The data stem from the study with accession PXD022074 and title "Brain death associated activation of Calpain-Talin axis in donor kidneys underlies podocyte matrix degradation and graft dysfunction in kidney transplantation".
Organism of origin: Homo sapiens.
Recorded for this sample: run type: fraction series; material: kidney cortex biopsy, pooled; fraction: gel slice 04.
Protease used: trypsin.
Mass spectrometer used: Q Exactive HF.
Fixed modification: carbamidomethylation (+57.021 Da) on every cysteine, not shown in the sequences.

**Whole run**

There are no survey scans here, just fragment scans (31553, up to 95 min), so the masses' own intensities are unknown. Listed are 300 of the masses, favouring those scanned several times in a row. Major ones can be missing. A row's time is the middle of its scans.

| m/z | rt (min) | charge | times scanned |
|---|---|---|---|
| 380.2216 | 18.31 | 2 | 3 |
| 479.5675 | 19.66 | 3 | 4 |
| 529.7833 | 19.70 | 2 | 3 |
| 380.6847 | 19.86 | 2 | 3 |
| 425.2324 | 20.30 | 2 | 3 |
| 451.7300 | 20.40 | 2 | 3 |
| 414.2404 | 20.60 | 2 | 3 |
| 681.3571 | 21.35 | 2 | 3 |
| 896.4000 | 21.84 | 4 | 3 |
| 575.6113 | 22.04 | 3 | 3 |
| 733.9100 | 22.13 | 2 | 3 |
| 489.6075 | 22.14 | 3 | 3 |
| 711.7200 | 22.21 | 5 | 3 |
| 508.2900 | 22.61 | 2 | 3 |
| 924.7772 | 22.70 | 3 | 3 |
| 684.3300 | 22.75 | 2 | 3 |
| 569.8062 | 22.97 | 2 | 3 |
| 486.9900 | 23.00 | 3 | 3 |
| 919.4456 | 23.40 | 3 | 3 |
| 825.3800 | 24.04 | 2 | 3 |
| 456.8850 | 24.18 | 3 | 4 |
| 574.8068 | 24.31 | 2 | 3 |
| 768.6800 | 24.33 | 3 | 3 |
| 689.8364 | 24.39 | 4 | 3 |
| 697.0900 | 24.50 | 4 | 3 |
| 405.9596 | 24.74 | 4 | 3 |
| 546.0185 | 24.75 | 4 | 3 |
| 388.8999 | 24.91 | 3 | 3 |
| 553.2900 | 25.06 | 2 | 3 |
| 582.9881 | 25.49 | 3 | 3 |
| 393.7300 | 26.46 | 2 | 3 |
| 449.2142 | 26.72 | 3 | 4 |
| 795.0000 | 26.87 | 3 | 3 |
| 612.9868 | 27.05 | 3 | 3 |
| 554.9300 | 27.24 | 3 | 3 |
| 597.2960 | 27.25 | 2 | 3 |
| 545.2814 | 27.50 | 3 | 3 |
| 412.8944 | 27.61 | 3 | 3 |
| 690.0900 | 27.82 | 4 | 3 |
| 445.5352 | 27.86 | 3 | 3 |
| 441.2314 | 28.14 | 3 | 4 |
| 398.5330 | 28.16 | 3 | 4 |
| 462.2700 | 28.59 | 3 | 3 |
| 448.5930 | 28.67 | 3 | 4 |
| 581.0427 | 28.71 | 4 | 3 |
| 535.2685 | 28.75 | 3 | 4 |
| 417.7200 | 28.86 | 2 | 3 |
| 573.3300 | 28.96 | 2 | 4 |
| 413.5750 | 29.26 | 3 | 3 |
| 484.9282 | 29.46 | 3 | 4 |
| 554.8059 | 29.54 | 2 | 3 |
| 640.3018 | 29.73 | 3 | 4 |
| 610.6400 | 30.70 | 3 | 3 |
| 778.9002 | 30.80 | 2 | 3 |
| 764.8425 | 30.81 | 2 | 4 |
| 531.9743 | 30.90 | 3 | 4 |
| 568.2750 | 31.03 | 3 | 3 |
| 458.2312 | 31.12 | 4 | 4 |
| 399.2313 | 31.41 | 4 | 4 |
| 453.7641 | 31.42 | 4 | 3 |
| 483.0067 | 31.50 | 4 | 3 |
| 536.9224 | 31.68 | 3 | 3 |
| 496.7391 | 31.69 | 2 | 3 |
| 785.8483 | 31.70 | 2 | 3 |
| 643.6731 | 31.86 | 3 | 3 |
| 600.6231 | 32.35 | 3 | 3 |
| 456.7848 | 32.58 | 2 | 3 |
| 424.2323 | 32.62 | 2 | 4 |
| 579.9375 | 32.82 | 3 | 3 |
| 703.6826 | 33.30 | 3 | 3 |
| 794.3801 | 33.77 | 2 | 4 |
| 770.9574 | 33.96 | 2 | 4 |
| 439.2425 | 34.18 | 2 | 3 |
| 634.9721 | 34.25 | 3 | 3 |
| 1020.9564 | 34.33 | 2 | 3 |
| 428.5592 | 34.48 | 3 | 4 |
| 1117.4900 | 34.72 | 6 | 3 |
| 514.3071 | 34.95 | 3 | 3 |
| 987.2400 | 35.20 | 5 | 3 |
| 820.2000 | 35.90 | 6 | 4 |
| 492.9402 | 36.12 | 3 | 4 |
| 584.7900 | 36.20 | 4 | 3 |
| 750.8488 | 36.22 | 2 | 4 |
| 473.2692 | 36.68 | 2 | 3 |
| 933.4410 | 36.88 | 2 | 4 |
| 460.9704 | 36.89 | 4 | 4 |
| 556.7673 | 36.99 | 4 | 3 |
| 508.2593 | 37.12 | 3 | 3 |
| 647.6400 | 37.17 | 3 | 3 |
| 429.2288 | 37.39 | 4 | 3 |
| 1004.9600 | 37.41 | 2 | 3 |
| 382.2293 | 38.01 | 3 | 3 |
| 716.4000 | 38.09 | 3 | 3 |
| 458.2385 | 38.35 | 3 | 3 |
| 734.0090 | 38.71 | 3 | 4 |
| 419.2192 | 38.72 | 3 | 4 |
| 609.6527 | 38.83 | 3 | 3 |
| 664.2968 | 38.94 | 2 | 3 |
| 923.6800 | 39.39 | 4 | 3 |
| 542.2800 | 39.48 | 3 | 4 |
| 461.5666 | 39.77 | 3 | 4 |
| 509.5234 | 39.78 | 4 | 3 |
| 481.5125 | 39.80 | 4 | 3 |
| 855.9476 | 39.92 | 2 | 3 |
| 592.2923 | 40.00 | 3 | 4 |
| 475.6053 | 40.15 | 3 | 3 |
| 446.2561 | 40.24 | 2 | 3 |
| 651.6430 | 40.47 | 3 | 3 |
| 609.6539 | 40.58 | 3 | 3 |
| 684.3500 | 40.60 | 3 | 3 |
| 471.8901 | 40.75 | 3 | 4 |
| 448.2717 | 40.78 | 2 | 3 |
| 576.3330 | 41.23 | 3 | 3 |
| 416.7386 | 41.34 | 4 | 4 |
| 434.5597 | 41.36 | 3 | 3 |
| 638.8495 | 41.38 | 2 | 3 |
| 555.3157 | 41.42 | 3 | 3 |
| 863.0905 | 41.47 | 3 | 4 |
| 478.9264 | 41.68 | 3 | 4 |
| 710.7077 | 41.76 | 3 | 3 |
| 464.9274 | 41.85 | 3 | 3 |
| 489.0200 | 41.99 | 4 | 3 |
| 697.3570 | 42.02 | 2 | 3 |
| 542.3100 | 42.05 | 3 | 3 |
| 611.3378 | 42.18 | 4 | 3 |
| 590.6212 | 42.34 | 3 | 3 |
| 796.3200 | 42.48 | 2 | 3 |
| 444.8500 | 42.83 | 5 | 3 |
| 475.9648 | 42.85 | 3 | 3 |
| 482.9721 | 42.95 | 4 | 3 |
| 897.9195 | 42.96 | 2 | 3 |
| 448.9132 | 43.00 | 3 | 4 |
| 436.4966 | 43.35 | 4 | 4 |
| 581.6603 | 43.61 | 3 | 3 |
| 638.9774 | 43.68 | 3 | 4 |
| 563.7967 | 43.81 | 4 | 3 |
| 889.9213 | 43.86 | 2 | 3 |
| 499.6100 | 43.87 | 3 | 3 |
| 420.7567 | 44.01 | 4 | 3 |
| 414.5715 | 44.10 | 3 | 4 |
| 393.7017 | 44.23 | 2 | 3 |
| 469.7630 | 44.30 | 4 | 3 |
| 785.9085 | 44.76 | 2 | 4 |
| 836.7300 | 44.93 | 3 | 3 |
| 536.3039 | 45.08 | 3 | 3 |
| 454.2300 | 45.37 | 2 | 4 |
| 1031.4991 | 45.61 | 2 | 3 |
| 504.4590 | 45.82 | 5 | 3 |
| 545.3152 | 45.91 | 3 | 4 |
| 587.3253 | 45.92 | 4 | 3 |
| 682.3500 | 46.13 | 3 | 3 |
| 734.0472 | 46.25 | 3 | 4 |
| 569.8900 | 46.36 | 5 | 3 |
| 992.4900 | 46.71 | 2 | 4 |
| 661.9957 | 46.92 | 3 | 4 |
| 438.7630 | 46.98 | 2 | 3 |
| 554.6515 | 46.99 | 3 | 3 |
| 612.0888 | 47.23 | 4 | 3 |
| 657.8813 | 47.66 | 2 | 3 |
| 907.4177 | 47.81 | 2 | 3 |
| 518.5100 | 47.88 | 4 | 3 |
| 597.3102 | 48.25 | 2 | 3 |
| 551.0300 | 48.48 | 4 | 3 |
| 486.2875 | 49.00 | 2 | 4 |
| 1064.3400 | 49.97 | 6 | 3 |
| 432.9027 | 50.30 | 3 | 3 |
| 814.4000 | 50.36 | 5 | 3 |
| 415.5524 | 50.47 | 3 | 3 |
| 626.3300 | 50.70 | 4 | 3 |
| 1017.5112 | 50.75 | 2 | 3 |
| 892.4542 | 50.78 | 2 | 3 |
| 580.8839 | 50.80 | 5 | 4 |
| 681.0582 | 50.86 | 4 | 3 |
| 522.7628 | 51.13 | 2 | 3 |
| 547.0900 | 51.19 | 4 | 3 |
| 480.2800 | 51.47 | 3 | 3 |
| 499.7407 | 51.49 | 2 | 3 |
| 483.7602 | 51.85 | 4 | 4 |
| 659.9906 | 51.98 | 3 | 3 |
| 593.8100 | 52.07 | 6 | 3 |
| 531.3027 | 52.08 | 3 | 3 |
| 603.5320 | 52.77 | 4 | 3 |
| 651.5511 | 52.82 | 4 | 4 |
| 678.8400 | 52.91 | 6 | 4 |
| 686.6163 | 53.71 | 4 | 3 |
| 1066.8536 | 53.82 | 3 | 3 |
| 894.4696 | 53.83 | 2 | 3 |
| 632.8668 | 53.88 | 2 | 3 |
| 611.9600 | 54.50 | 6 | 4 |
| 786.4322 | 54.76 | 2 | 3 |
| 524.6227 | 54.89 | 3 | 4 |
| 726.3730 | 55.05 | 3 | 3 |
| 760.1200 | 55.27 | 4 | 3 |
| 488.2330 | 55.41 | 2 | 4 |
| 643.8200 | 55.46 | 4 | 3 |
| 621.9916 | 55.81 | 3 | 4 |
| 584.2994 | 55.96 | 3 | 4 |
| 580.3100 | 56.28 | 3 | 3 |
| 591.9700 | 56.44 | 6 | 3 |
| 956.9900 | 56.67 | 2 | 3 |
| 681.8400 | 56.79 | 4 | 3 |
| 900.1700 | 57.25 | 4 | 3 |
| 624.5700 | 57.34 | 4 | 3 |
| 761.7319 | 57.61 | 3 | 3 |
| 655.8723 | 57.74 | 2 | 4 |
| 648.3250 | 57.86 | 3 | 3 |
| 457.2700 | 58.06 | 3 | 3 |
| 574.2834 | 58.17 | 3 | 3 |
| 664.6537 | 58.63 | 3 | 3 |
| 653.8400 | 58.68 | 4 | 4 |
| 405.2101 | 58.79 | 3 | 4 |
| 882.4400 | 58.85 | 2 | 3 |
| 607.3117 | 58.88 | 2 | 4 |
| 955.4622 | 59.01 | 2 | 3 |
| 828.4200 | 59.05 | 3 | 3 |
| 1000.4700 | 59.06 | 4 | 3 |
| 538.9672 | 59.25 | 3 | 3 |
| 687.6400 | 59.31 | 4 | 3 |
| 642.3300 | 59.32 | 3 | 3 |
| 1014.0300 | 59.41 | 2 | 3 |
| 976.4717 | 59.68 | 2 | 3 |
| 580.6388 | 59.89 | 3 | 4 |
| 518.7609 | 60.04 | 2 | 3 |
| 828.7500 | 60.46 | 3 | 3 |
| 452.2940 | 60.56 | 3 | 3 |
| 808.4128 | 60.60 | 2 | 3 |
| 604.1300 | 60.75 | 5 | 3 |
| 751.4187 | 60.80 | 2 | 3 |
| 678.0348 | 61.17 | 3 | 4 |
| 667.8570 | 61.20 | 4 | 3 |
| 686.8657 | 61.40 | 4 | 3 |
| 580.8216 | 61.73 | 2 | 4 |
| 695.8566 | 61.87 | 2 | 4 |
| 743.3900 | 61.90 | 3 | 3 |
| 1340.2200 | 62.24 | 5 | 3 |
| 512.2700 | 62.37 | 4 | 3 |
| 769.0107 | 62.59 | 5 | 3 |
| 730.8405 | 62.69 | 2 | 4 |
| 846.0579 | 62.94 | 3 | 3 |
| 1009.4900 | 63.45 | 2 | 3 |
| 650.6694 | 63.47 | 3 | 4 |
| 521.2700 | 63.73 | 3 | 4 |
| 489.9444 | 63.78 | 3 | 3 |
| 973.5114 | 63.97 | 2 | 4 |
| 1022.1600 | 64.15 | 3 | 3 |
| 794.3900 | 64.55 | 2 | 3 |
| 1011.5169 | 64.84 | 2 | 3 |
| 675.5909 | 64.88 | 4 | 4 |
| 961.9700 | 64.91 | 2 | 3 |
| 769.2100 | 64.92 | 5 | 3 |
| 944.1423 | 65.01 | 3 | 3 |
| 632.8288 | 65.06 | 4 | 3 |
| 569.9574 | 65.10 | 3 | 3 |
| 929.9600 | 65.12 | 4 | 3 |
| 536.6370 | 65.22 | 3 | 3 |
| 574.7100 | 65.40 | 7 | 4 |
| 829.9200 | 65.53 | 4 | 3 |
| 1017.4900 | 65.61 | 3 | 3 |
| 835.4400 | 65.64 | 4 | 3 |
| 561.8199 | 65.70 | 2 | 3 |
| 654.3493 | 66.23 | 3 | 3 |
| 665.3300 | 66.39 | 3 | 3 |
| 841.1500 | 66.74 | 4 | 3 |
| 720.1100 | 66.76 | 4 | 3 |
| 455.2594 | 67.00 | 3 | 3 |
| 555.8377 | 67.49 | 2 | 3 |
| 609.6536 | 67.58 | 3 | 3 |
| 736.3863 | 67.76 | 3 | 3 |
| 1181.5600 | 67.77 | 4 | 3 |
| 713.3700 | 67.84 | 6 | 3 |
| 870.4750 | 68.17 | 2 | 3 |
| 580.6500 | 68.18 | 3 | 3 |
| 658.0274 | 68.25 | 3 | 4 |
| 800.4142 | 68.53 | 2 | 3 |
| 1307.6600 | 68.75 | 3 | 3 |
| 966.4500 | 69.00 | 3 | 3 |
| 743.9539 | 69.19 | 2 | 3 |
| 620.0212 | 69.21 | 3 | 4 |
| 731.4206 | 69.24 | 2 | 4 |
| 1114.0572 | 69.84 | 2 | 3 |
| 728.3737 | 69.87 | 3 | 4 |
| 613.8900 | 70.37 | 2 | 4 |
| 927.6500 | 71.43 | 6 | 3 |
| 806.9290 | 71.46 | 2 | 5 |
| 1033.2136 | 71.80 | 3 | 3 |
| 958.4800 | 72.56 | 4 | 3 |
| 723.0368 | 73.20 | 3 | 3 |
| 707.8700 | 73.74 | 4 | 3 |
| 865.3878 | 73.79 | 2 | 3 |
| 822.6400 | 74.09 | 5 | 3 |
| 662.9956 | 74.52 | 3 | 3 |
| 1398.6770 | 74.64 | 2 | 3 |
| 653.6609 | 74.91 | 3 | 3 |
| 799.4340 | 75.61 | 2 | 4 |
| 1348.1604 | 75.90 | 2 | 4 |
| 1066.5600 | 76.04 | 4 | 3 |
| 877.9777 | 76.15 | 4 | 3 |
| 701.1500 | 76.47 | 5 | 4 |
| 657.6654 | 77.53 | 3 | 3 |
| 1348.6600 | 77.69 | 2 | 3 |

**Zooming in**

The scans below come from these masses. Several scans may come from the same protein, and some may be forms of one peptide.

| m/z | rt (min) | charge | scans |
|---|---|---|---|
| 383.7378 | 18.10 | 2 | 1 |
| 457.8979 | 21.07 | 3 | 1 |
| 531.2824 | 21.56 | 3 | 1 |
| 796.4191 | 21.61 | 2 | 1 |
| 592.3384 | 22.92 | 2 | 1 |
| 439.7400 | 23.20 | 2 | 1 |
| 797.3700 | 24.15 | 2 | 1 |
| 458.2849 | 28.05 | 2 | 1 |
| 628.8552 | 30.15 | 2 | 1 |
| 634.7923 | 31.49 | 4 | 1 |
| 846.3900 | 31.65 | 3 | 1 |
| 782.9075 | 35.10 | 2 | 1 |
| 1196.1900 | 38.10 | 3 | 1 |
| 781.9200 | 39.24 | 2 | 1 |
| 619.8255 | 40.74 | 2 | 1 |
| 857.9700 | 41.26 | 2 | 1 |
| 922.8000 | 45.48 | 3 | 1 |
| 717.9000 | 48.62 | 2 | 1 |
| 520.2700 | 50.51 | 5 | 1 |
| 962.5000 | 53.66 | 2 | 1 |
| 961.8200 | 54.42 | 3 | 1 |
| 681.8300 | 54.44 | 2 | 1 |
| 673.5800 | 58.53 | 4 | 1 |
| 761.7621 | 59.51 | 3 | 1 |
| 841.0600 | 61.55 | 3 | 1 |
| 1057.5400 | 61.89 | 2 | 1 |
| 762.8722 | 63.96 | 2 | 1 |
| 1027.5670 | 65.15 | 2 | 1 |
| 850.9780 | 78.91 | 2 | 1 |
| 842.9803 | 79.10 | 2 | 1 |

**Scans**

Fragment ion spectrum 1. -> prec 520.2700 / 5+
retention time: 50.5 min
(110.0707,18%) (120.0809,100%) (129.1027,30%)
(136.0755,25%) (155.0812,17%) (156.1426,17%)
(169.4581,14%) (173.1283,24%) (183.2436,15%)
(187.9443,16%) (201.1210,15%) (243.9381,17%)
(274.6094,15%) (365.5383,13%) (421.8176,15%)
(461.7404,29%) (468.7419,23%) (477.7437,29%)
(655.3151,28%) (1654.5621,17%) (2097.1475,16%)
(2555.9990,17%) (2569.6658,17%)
Annotation: none
Ranking: not identified

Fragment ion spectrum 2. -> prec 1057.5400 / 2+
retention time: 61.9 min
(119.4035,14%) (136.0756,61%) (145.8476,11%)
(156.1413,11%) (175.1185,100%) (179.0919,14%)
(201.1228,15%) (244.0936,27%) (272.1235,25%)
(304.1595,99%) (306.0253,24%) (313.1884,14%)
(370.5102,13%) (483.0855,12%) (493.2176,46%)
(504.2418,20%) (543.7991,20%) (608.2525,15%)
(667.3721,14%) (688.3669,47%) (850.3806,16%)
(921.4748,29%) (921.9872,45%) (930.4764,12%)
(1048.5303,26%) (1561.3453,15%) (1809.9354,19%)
Annotation: {"y1 +R": 175.1185, "y2 +E": 304.1595, "y4 +AE": 504.2418, "y6 +AL": 688.3669, "y8 +LE": 930.4764, "y9^2+ +R": 543.7991, "y15^2+": 921.4748, "b3 +AAE": 272.1235, "b16": 1809.9354, "prec-NH3^2+": 1048.5303, "LQA internal": 313.1884}
Ranking:
* AAELQAQWERLEALAEER isolated at M+1 (90%)
From: Spectrin beta chain, non-erythrocytic 2 (SPTBN2, O15020)

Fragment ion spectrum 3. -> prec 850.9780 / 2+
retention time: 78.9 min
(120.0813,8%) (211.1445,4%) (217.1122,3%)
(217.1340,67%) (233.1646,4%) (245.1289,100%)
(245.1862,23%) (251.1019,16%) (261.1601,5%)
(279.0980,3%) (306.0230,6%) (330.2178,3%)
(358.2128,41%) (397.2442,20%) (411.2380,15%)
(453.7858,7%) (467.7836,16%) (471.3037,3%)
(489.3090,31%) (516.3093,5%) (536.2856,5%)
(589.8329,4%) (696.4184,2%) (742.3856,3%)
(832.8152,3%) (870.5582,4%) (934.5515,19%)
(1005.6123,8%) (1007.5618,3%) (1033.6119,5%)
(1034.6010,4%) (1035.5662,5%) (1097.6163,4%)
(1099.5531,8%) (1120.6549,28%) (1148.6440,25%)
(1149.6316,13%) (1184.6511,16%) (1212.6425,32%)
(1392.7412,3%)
Annotation: {"y2 +LL": 245.1862, "y4 +PF": 489.3090, "b2 +DY": 279.0980, "b6": 742.3856, "b9 +M[Oxidation]PI": 1099.5531, "b10 +I": 1212.6425, "b9-CH4SO": 1035.5662, "b10-CH4SO": 1148.6440, "a2": 251.1019, "a10": 1184.6511, "IPF internal": 358.2128, "Imm-F": 120.0813}
Ranking:
* DYPPLRM[Oxidation]PIIPFLL (90%)
From: Very-long-chain enoyl-CoA reductase (TECR, Q9NZ01)

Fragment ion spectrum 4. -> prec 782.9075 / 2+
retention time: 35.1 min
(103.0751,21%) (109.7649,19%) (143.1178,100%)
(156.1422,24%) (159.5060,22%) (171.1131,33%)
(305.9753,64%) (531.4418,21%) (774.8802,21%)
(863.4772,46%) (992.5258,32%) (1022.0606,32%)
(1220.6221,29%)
Annotation: {"y8": 863.4772, "y9 +E": 992.5258, "y11 +DL": 1220.6221, "b2 +GL": 171.1131, "a2": 143.1178}
Ranking:
* GLSSDLEGEKTTSLK (90%)
From: A-kinase anchor protein 12 (AKAP12, Q02952)

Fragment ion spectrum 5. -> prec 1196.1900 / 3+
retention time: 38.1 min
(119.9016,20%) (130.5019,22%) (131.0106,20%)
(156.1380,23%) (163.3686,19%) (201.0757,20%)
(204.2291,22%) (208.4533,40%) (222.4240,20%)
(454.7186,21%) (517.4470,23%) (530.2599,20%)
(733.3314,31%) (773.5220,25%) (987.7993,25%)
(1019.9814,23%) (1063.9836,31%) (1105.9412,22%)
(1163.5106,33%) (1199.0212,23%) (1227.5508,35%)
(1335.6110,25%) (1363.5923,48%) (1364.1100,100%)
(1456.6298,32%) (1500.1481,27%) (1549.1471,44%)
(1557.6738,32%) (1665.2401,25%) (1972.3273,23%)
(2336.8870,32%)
Annotation: {"y18^2+": 1019.9814, "y21^2+ +AES": 1163.5106, "y23^2+ +GA": 1227.5508, "y28^2+": 1456.6298, "y29^2+ +S": 1500.1481, "y30^2+ +N[Deamidated]": 1557.6738, "y32^2+ +SQ": 1665.2401, "b27^2+": 1363.5923, "y30-NH3^2+": 1549.1471}
Ranking:
* AADSQN[Deamidated]SGEGNTGAAESSFSQEVSREQQPSSASER (45%)
* AADSQNSGEGNTGAAESSFSQEVSREQQPSSASER isolated at M+1 (10%)
* none of these (45%)
A deamidated peptide is hard to tell from a heavier isotope of the unmodified one.
From: Nucleoprotein TPR (TPR, P12270), if the peptide is right

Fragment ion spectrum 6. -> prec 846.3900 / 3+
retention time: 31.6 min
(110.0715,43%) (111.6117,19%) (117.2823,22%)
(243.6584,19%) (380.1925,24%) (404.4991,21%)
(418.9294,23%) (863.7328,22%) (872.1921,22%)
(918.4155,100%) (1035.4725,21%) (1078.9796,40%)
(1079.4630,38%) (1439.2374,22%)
Annotation: {"y19^2+": 918.4155, "y21^2+ +SF": 1035.4725, "y22^2+ +S": 1078.9796, "b3 +LEH": 380.1925, "b22-H2O^2+": 1079.4630, "Imm-H": 110.0715}
Ranking:
* LEHSSFPEGPGPGSGDEANGPRGER isolated at M+1 (60%)
* none of these (40%)
From: Spectrin beta chain, non-erythrocytic 2 (SPTBN2, O15020), if the peptide is right

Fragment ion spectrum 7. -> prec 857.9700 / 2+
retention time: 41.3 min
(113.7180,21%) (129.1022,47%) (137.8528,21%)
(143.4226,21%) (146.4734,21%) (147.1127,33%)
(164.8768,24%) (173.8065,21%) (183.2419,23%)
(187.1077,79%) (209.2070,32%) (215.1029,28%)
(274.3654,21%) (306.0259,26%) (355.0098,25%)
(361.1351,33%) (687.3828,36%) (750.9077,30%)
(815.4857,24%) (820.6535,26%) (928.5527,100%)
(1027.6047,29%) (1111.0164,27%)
Annotation: {"y1 +K": 147.1127, "y6": 687.3828, "y7 +K": 815.4857, "y8 +I": 928.5527, "y14^2+": 750.9077, "b2 +DV": 215.1029, "y1-H2O": 129.1022, "a2": 187.1077, "SSAD internal": 361.1351}
Ranking:
* DVSSADLVIKNQQGIK (90%)
From: Spectrin beta chain, non-erythrocytic 2 (SPTBN2, O15020)

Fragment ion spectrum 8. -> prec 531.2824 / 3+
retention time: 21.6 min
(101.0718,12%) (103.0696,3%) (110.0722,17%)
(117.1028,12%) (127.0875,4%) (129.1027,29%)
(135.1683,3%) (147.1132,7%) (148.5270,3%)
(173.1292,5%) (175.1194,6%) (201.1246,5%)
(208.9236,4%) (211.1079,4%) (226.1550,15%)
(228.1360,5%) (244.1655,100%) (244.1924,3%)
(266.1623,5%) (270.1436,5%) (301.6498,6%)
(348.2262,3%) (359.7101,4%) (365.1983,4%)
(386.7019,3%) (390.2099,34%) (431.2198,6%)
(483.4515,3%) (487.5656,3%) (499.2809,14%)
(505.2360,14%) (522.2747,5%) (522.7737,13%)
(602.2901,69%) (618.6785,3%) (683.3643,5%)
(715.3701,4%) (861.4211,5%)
Annotation: {"y1 +R": 175.1194, "y4 +GTG": 390.2099, "y5 +D": 505.2360, "y6 +P": 602.2901, "y6^2+": 301.6498, "y7 +L": 715.3701, "b2 +VQ": 228.1360, "b3 +H": 365.1983, "b2-NH3": 211.1079, "Imm-Q": 101.0718, "Imm-H": 110.0722}
Ranking:
* VQHKQQQLPDGTGR (99%)
From: Spectrin beta chain, non-erythrocytic 2 (SPTBN2, O15020)

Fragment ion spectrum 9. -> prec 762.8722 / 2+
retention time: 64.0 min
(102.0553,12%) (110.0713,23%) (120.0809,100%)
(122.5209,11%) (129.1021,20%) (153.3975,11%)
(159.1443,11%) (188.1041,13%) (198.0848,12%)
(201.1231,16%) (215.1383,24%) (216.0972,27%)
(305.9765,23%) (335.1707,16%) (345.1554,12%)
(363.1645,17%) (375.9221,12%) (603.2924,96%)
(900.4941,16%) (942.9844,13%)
Annotation: {"y5": 603.2924, "y8 +IAL": 900.4941, "b2 +NT": 216.0972, "b3 +F": 363.1645, "y1-H2O": 129.1021, "b2-H2O": 198.0848, "b3-H2O": 345.1554, "a2": 188.1041, "a3": 335.1707, "Imm-F": 120.0809}
Ranking:
* NTFMMIALPNMNK (90%)
From: Kynurenine 3-monooxygenase (KMO, O15229)

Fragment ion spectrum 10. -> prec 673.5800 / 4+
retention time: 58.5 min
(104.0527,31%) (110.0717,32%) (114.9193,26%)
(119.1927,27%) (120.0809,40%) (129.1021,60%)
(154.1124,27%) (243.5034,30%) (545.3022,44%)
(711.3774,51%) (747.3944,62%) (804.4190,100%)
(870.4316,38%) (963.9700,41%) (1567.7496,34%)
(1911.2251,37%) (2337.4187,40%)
Annotation: {"y5": 545.3022, "y13^2+": 711.3774, "y15^2+ +DA": 804.4190, "y18^2+ +STM": 963.9700, "Imm-M": 104.0527, "Imm-H": 110.0717, "Imm-F": 120.0809}
Ranking:
* KLEDFMSTMDANGERIHGLLEAGR isolated at M+1 (40%)
* KLEDFMSTMDAN[Deamidated]GERIHGLLEAGR (20%)
* none of these (40%)
A deamidated peptide is hard to tell from a heavier isotope of the unmodified one.
From: Spectrin beta chain, non-erythrocytic 2 (SPTBN2, O15020), if the peptide is right

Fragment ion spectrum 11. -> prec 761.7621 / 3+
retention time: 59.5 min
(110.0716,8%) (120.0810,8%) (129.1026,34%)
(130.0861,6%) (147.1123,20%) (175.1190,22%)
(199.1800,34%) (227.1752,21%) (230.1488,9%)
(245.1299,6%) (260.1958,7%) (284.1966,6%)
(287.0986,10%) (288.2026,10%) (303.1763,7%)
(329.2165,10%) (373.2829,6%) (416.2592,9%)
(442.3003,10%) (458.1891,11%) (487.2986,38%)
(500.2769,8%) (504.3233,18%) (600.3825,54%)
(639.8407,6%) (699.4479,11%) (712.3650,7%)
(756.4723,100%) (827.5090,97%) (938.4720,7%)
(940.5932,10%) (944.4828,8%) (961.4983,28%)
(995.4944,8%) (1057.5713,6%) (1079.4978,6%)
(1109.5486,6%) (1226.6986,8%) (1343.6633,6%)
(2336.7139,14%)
Annotation: {"y1 +R": 175.1190, "y2 +Q": 303.1763, "y3 +L": 416.2592, "y4 +A": 487.2986, "y5 +L": 600.3825, "y6 +V": 699.4479, "y7 +G": 756.4723, "y8 +A": 827.5090, "y9 +L": 940.5932, "y12 +GND": 1226.6986, "b2 +TK": 230.1488, "b3 +V": 329.2165, "b4 +I": 442.3003, "b10": 1057.5713, "b13 +GND": 1343.6633, "VLA internal": 284.1966, "GND internal": 287.0986}
Ranking:
* TKVIESTQGLGNDLAGVLALQR (99%)
From: Spectrin beta chain, non-erythrocytic 2 (SPTBN2, O15020)

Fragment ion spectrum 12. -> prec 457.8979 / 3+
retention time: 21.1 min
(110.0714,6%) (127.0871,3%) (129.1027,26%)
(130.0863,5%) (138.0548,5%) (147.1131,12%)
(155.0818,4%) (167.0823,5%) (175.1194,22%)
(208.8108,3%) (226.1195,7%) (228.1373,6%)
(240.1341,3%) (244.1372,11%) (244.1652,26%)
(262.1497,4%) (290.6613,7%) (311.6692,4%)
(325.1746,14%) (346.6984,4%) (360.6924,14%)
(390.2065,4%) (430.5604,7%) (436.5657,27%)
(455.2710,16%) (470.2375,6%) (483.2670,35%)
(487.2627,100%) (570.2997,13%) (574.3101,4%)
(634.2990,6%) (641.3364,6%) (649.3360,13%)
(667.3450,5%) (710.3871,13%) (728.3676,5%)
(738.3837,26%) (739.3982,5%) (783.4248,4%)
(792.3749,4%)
Annotation: {"y1 +R": 175.1194, "y2 +S": 262.1497, "y3 +Q": 390.2065, "y4 +P": 487.2627, "y4^2+": 244.1372, "y5 +M[Oxidation]": 634.2990, "y7 +SA": 792.3749, "b5": 483.2670, "b6^2+ +P": 290.6613, "b7 +S": 667.3450, "b8 +A": 738.3837, "y4-NH3": 470.2375, "y5-CH4SO": 570.2997, "y6-CH4SO": 641.3364, "y7-CH4SO": 728.3676, "b7-H2O": 649.3360, "b7-H2O^2+": 325.1746, "b8-H2O^2+": 360.6924, "a5": 455.2710, "prec-CH4SO^3+": 436.5657, "GP-CO internal": 127.0871, "GP internal": 155.0818, "PQ internal": 226.1195}
Ranking:
* TRGPAPSAM[Oxidation]PQSR (99%)
From: Spectrin beta chain, non-erythrocytic 2 (SPTBN2, O15020)

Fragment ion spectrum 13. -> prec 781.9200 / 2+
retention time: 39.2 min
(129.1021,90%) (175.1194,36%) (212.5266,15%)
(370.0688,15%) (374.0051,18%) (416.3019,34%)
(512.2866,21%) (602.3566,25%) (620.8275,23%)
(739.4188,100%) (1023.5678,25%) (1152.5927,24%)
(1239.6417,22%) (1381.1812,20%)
Annotation: {"y1 +R": 175.1194, "y3 +KI": 416.3019, "y5 +AD": 602.3566, "y6 +H": 739.4188, "y9 +GNI": 1023.5678, "y9^2+": 512.2866, "y10 +E": 1152.5927, "y11 +S": 1239.6417}
Ranking:
* [Gln->pyro-Glu]-QLVSEGNIHADKIR (99%)
From: Spectrin beta chain, non-erythrocytic 2 (SPTBN2, O15020)

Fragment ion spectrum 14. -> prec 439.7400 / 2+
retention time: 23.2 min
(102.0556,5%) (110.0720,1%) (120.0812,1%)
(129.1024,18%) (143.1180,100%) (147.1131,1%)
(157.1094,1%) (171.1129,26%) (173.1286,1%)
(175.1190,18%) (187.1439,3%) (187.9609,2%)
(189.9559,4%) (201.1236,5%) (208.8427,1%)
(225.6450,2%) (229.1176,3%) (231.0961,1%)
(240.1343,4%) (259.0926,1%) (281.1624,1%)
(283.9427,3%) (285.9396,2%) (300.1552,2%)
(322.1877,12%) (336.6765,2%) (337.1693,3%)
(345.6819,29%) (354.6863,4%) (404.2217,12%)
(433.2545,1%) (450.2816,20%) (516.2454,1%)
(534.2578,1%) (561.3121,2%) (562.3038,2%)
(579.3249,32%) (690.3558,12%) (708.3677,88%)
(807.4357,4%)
Annotation: {"y1 +R": 175.1190, "y2 +F": 322.1877, "y3 +K": 450.2816, "y4 +E": 579.3249, "y5 +E": 708.3677, "y5^2+": 354.6863, "y6 +V": 807.4357, "y6^2+": 404.2217, "b2 +AV": 171.1129, "b3 +E": 300.1552, "y1-H2O": 157.1094, "y3-NH3": 433.2545, "y4-H2O": 561.3121, "y4-NH3": 562.3038, "y4-H2O^2+": 281.1624, "y5-H2O": 690.3558, "y5-H2O^2+": 345.6819, "a2": 143.1180, "VE-CO internal": 201.1236, "VE internal": 229.1176, "EE-CO internal": 231.0961, "EE internal": 259.0926, "EEKF internal": 534.2578, "Imm-E": 102.0556, "Imm-F": 120.0812}
Ranking:
* AVEEKFR (99%)
From: Spectrin beta chain, non-erythrocytic 2 (SPTBN2, O15020)

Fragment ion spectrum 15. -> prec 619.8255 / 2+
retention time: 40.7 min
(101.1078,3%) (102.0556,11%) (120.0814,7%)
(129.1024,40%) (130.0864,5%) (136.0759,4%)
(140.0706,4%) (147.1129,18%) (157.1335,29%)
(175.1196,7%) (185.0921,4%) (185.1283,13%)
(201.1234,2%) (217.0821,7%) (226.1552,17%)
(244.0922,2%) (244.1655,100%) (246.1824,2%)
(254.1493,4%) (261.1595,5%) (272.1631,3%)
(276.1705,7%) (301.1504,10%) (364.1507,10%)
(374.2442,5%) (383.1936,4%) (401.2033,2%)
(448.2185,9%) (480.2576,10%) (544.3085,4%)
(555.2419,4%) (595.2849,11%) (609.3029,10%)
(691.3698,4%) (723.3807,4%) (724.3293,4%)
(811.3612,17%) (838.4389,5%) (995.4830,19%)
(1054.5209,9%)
Annotation: {"y1 +K": 147.1129, "y2 +P": 244.1655, "y5 +KGD": 544.3085, "y7 +FF": 838.4389, "y9 +SE": 1054.5209, "b2 +AL": 185.1283, "b3 +S": 272.1631, "b4 +E": 401.2033, "b9": 995.4830, "y1-H2O": 129.1024, "y1-NH3": 130.0864, "y2-H2O": 226.1552, "b3-H2O": 254.1493, "b4-H2O": 383.1936, "a2": 157.1335, "LS internal": 201.1234, "SE internal": 217.0821, "FK internal": 276.1705, "KGD internal": 301.1504, "SEF internal": 364.1507, "FKGD internal": 448.2185, "FFKG internal": 480.2576, "Imm-K": 101.1078, "Imm-E": 102.0556, "Imm-F": 120.0814}
Ranking:
* ALSEFFKGDPK (99%)
From: Isoform 8 of Filamin-B (FLNB, O75369-8)

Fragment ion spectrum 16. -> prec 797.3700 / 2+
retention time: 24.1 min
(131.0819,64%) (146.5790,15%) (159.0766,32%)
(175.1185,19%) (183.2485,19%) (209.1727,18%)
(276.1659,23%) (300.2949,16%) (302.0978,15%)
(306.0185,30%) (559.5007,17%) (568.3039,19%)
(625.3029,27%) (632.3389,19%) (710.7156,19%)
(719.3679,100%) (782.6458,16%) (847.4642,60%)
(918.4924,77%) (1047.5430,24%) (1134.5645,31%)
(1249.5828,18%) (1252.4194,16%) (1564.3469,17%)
Annotation: {"y1 +R": 175.1185, "y2 +T": 276.1659, "y5 +NEL": 632.3389, "y6 +S": 719.3679, "y7 +K": 847.4642, "y8 +A": 918.4924, "y9 +E": 1047.5430, "y10 +S": 1134.5645, "y11 +D": 1249.5828, "y11^2+": 625.3029, "b2 +SA": 159.0766, "a2": 131.0819, "ADD internal": 302.0978}
Ranking:
* SAADDSEAKSNELTR (99%)
From: Nucleoprotein TPR (TPR, P12270)

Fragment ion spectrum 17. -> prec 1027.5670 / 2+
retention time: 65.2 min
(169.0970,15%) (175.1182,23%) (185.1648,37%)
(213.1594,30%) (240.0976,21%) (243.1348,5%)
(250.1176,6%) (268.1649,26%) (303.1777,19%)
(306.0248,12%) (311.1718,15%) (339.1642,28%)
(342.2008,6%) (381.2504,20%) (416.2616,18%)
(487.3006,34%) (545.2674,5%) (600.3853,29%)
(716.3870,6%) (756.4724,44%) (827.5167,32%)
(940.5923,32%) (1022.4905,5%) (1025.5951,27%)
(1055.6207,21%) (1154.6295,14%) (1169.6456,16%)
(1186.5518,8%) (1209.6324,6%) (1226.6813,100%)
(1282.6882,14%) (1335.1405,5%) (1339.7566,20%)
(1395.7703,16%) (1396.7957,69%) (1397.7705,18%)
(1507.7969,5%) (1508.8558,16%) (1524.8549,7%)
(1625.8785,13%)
Compared with scan 11, this peptide measures about 229.15 Da lighter. Shared peaks include scan 11's y2, y3, y4, y5, y7, y8, y9 and y12. Moved by the same mass: that scan's b4 to 213.1594 (b2 here).
Annotation: {"y1 +R": 175.1182, "y2 +Q": 303.1777, "y3 +L": 416.2616, "y4 +A": 487.3006, "y5 +L": 600.3853, "y7 +GV": 756.4724, "y8 +A": 827.5167, "y9 +L": 940.5923, "y10 +D": 1055.6207, "y11 +N": 1169.6456, "y12 +G": 1226.6813, "y13 +L": 1339.7566, "y14 +G": 1396.7957, "y15 +Q": 1524.8549, "y16 +T": 1625.8785, "b2 +VI": 213.1594, "b3 +E": 342.2008, "y15-NH3": 1507.7969, "b12-H2O": 1209.6324, "a2": 185.1648, "IE internal": 243.1348}
Ranking:
* VIESTQGLGNDLAGVLALQR (99%)
From: Spectrin beta chain, non-erythrocytic 2 (SPTBN2, O15020)

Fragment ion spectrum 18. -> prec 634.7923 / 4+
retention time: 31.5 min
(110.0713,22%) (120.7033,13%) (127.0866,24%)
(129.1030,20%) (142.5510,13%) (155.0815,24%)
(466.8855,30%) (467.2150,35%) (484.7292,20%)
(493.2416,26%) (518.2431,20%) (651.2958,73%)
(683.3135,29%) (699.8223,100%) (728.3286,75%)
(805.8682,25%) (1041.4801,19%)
Annotation: {"y9^2+": 493.2416, "y13^2+": 651.2958, "y14^2+ +P": 699.8223, "y14^3+": 466.8855, "y15^2+ +G": 728.3286, "y16^3+ +P": 518.2431, "y9-NH3^2+": 484.7292, "b6-H2O": 683.3135, "GP-CO internal": 127.0866, "GP internal": 155.0815, "Imm-H": 110.0713}
Ranking:
* LEHSSFPEGPGPGSGDEANGPRGER (60%)
* none of these (40%)
From: Spectrin beta chain, non-erythrocytic 2 (SPTBN2, O15020), if the peptide is right

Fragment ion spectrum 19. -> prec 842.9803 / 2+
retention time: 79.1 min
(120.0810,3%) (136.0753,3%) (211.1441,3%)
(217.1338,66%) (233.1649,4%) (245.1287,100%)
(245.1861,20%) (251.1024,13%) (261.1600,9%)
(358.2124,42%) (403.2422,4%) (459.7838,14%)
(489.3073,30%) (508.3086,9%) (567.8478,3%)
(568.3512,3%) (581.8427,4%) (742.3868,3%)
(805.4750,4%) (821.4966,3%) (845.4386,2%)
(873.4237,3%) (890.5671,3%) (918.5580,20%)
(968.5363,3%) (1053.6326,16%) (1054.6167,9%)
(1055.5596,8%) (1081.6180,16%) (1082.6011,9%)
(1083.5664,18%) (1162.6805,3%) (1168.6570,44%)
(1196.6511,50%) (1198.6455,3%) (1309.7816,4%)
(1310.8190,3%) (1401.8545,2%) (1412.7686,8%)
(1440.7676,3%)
Compared with scan 3, the neutral mass is about 16.00 Da lighter. Shared peaks include scan 3's b6, y2 and y4. Shifted by that mass: that scan's b9 to 1083.5664, b10 to 1196.6511.
Annotation: {"y2 +LL": 245.1861, "y4 +PF": 489.3073, "b6": 742.3868, "b7 +M": 873.4237, "b9 +PI": 1083.5664, "b10 +I": 1196.6511, "b12 +PF": 1440.7676, "a2": 251.1024, "a7": 845.4386, "a10": 1168.6570, "a12": 1412.7686, "IPF internal": 358.2124, "PIIPF internal": 568.3512, "Imm-F": 120.0810, "Imm-Y": 136.0753}
Ranking:
* DYPPLRMPIIPFLL (90%)
From: Very-long-chain enoyl-CoA reductase (TECR, Q9NZ01)

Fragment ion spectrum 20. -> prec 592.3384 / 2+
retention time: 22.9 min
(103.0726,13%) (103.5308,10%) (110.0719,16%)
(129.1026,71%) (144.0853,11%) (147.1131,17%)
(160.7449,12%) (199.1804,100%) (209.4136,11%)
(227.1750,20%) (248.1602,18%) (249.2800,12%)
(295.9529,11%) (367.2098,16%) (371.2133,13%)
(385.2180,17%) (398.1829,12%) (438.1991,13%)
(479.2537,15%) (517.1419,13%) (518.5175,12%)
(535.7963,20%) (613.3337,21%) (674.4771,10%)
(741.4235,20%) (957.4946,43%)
Annotation: {"y1 +K": 147.1131, "y2 +T": 248.1602, "y3 +H": 385.2180, "y5 +EV": 613.3337, "y6 +K": 741.4235, "y6^2+": 371.2133, "y8 +SE": 957.4946, "y8^2+": 479.2537, "y9^2+ +L": 535.7963, "b2 +LL": 227.1750, "y1-H2O": 129.1026, "y3-H2O": 367.2098, "a2": 199.1804, "Imm-H": 110.0719}
Ranking:
* LLSEKEVHTK (99%)
From: Nucleoprotein TPR (TPR, P12270)

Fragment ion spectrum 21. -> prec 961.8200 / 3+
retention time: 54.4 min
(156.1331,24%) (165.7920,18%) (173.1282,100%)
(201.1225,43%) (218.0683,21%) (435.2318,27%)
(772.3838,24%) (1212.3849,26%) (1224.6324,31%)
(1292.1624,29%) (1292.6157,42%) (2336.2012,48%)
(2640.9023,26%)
Annotation: {"y3 +PYR": 435.2318, "y10": 1224.6324, "y21^2+": 1292.1624, "b2 +TV": 201.1225, "a2": 173.1282}
Ranking:
* TVVSLTQEQKFEHMYAQSLQVPYR isolated at M+1 (20%)
* TVVSLTQ[Deamidated]EQKFEHMYAQSLQVPYR (20%)
* TVVSLTQEQ[Deamidated]KFEHMYAQSLQVPYR (20%)
* none of these (40%)
A deamidated peptide is hard to tell from a heavier isotope of the unmodified one.
From: ATP-dependent translocase ABCB1 (ABCB1, P08183), if the peptide is right

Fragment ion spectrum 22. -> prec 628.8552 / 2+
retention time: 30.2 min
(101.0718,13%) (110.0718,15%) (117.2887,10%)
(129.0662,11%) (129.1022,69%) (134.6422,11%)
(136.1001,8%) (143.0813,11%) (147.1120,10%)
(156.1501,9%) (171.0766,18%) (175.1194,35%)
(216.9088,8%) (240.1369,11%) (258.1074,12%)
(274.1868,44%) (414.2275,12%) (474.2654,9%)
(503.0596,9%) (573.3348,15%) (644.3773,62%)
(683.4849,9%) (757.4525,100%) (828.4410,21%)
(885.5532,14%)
Annotation: {"y1 +R": 175.1194, "y2 +V": 274.1868, "y4 +AE": 474.2654, "y5 +V": 573.3348, "y6 +A": 644.3773, "y7 +L": 757.4525, "y8 +K": 885.5532, "b2 +GA": 129.0662, "a2": 101.0718}
Ranking:
* GANEKLAVAEVR (90%)
From: Nucleoprotein TPR (TPR, P12270)

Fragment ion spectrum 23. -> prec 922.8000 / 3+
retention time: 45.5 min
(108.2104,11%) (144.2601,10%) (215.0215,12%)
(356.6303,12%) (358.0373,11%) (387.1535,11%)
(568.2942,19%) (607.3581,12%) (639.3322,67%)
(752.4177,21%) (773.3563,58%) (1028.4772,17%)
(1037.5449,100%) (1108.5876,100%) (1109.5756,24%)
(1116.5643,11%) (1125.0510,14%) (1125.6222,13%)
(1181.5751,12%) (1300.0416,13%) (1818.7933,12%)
Annotation: {"y6": 568.2942, "y7 +A": 639.3322, "y8 +I": 752.4177, "y11 +N[Deamidated]GL": 1037.5449, "y12 +A": 1108.5876, "y23^2+": 1125.0510, "b15^2+": 773.3563, "y23-NH3^2+": 1116.5643, "b4-H2O": 387.1535}
Ranking:
* DTSTIGQERVDSANALAN[Deamidated]GLIAGGHAAR (85%)
* none of these (15%)
From: Spectrin beta chain, non-erythrocytic 2 (SPTBN2, O15020)

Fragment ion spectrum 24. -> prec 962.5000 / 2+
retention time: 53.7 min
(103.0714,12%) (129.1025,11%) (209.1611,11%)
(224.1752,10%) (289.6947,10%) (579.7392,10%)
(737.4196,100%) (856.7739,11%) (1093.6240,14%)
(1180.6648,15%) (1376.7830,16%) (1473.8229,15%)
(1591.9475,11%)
Annotation: {"y11": 1093.6240, "y12 +S": 1180.6648, "y14 +PV": 1376.7830, "y15 +P": 1473.8229, "y15^2+": 737.4196}
Ranking:
* AM[Oxidation]TMPPVSPVGAEGPVVLR (35%)
* AMTM[Oxidation]PPVSPVGAEGPVVLR (25%)
* none of these (40%)
These differ only in where the modification sits.
From: Spectrin beta chain, non-erythrocytic 2 (SPTBN2, O15020), if the peptide is right

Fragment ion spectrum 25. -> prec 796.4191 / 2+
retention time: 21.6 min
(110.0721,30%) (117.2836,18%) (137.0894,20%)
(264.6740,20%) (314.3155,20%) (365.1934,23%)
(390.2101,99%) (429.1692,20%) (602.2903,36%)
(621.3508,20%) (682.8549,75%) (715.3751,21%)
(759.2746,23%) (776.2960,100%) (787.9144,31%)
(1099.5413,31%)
The same neutral mass as scan 8, in a different charge state and at about the same time. Recurring here: scan 8's b3, y4, y6 and y7.
Annotation: {"y4": 390.2101, "y6 +PD": 602.2903, "y7 +L": 715.3751, "y10 +QQQ": 1099.5413, "y12^2+ +HK": 682.8549, "b3 +VQH": 365.1934, "b5 +KQ": 621.3508, "Imm-H": 110.0721}
Ranking:
* VQHKQQQLPDGTGR (99%)
From: Spectrin beta chain, non-erythrocytic 2 (SPTBN2, O15020)

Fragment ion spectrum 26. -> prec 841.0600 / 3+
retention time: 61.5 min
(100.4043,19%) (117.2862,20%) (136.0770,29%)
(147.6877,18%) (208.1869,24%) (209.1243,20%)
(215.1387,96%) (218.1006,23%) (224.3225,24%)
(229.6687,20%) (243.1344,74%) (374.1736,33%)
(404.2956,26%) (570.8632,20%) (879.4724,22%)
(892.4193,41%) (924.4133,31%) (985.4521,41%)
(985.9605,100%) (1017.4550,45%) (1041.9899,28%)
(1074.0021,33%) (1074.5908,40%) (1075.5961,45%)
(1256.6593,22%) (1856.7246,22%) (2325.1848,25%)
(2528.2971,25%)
Annotation: {"y15^2+": 924.4133, "y16^2+ +W": 1017.4550, "y17^2+ +L": 1074.0021, "b2 +EL": 243.1344, "b3 +M": 374.1736, "y8-NH3": 985.4521, "y15-CH4SO^2+": 892.4193, "a2": 215.1387}
Ranking:
* ELMLWM[Oxidation]DEVNLQMDAQERPR isolated at M+1 (45%)
* ELMLWMDEVNLQM[Oxidation]DAQERPR isolated at M+1 (10%)
* none of these (45%)
These differ only in where the modification sits.
From: Spectrin beta chain, non-erythrocytic 2 (SPTBN2, O15020), if the peptide is right

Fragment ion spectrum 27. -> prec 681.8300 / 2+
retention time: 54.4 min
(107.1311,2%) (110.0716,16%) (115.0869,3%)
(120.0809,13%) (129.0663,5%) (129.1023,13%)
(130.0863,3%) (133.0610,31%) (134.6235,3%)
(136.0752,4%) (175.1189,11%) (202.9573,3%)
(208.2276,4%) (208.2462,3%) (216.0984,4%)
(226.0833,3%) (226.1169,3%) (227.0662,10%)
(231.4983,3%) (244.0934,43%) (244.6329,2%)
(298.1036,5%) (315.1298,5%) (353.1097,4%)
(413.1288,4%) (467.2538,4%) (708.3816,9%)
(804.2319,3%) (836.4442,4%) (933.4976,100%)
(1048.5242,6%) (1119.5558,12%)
Annotation: {"y1 +R": 175.1189, "y5": 708.3816, "y6 +Q": 836.4442, "y7 +P": 933.4976, "y7^2+": 467.2538, "y8 +D": 1048.5242, "y9 +A": 1119.5558, "b2 +DQ": 244.0934, "b3 +A": 315.1298, "b2-H2O": 226.0833, "b2-NH3": 227.0662, "b3-NH3": 298.1036, "b4-NH3": 413.1288, "a2": 216.0984, "PQ internal": 226.1169, "Imm-F": 120.0809}
Ranking:
* DQADPQCLFLR (99%)
From: Spectrin beta chain, non-erythrocytic 2 (SPTBN2, O15020)

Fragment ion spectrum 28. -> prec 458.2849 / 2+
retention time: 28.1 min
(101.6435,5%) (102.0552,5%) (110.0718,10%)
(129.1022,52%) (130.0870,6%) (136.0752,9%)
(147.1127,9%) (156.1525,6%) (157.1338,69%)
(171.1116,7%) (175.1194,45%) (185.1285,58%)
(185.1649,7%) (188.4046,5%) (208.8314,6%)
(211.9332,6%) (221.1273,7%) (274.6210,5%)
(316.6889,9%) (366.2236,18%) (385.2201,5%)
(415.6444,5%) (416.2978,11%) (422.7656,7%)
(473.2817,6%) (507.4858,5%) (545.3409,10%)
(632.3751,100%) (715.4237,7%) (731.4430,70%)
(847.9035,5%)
Annotation: {"y1 +R": 175.1194, "y3 +KL": 416.2978, "y4 +E": 545.3409, "y5 +S": 632.3751, "y5^2+": 316.6889, "y6 +V": 731.4430, "y6^2+": 366.2236, "y7^2+ +L": 422.7656, "b2 +AL": 185.1285, "a2": 157.1338, "Imm-E": 102.0552}
Ranking:
* ALVSEKLR (99%)
From: Spectrin beta chain, non-erythrocytic 2 (SPTBN2, O15020)

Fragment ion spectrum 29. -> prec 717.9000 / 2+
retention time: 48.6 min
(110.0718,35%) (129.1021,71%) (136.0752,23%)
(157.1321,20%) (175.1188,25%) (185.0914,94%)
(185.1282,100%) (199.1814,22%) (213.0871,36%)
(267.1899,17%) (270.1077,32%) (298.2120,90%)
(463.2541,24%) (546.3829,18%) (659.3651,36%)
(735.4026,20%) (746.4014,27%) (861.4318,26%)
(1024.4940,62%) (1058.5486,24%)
Annotation: {"y4": 463.2541, "y6 +PV": 659.3651, "y7 +S": 746.4014, "y8 +D": 861.4318, "y9 +Y": 1024.4940, "b2 +IA": 185.1282, "b3 +I": 298.2120, "y1-H2O": 129.1021, "a2": 157.1321, "SP internal": 185.0914, "Imm-Y": 136.0752}
Ranking:
* IAIIYDSPVTNTK (90%)
From: Acyl-CoA synthetase short-chain family member 3, mitochondrial (ACSS3, Q9H6R3)

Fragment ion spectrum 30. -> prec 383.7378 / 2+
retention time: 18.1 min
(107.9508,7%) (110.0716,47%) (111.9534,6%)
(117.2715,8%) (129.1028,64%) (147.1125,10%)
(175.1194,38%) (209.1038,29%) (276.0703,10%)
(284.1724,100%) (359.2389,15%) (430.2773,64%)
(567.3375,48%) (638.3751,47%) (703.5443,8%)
Annotation: {"y1 +R": 175.1194, "y3 +AI": 359.2389, "y4 +A": 430.2773, "y5 +H": 567.3375, "y5^2+": 284.1724, "y6 +A": 638.3751, "AH internal": 209.1038, "Imm-H": 110.0716}
Ranking:
* KAHAAIR (99%)
From: Large ribosomal subunit protein uL18 (RPL5, P46777)

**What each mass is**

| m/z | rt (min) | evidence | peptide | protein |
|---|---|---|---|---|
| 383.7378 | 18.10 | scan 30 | KAHAAIR | RPL5 |
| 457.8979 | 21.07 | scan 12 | TRGPAPSAM[Oxidation]PQSR | SPTBN2 |
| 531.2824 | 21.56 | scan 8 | VQHKQQQLPDGTGR | SPTBN2 |
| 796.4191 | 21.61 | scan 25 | VQHKQQQLPDGTGR | SPTBN2 |
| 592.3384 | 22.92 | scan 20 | LLSEKEVHTK | TPR |
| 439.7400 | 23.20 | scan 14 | AVEEKFR | SPTBN2 |
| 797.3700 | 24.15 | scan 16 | SAADDSEAKSNELTR | TPR |
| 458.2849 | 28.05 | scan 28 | ALVSEKLR | SPTBN2 |
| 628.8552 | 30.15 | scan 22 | GANEKLAVAEVR | TPR |
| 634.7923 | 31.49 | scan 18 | LEHSSFPEGPGPGSGDEANGPRGER (uncertain) | SPTBN2, if the peptide is right |
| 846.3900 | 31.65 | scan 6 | LEHSSFPEGPGPGSGDEANGPRGER isolated at M+1 (uncertain) | SPTBN2, if the peptide is right |
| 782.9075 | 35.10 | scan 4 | GLSSDLEGEKTTSLK | AKAP12 |
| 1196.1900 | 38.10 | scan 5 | AADSQN[Deamidated]SGEGNTGAAESSFSQEVSREQQPSSASER (only a guess) | TPR, if the peptide is right |
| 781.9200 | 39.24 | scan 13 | [Gln->pyro-Glu]-QLVSEGNIHADKIR | SPTBN2 |
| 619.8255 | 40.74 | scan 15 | ALSEFFKGDPK | FLNB |
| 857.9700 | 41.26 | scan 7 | DVSSADLVIKNQQGIK | SPTBN2 |
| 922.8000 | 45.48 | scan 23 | DTSTIGQERVDSANALAN[Deamidated]GLIAGGHAAR | SPTBN2 |
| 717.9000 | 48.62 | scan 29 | IAIIYDSPVTNTK | ACSS3 |
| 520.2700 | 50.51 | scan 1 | unlabelled | - |
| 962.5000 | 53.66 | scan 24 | AM[Oxidation]TMPPVSPVGAEGPVVLR (only a guess) | SPTBN2, if the peptide is right |
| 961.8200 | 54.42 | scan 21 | TVVSLTQEQKFEHMYAQSLQVPYR isolated at M+1 (only a guess) | ABCB1, if the peptide is right |
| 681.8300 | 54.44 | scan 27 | DQADPQCLFLR | SPTBN2 |
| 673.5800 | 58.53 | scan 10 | KLEDFMSTMDANGERIHGLLEAGR isolated at M+1 (only a guess) | SPTBN2, if the peptide is right |
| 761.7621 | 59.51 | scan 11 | TKVIESTQGLGNDLAGVLALQR | SPTBN2 |
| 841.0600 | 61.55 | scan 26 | ELMLWM[Oxidation]DEVNLQMDAQERPR isolated at M+1 (only a guess) | SPTBN2, if the peptide is right |
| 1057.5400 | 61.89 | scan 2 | AAELQAQWERLEALAEER isolated at M+1 | SPTBN2 |
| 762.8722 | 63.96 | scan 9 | NTFMMIALPNMNK | KMO |
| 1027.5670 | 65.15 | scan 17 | VIESTQGLGNDLAGVLALQR | SPTBN2 |
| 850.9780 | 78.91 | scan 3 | DYPPLRM[Oxidation]PIIPFLL | TECR |
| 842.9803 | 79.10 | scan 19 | DYPPLRMPIIPFLL | TECR |

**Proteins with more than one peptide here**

- Scans 2, 7, 8, 11, 12, 13, 14, 17, 23, 25, 27 and 28: 11 peptides of Spectrin beta chain, non-erythrocytic 2 (SPTBN2, O15020). These scans cover residues 722-739, 978-999, 1134-1144, 1237-1250, 1352-1359, 1465-1471, 1742-1769, 1817-1830, 1938-1953 and 2186-2198 of its 2390 residues. Scans 6, 10, 18, 24 and 26 may belong here too.
- Scans 16, 20 and 22: 3 peptides of Nucleoprotein TPR (TPR, P12270). These scans cover residues 291-305, 769-780 and 1357-1366 of its 2363 residues. Scan 5 may belong here too.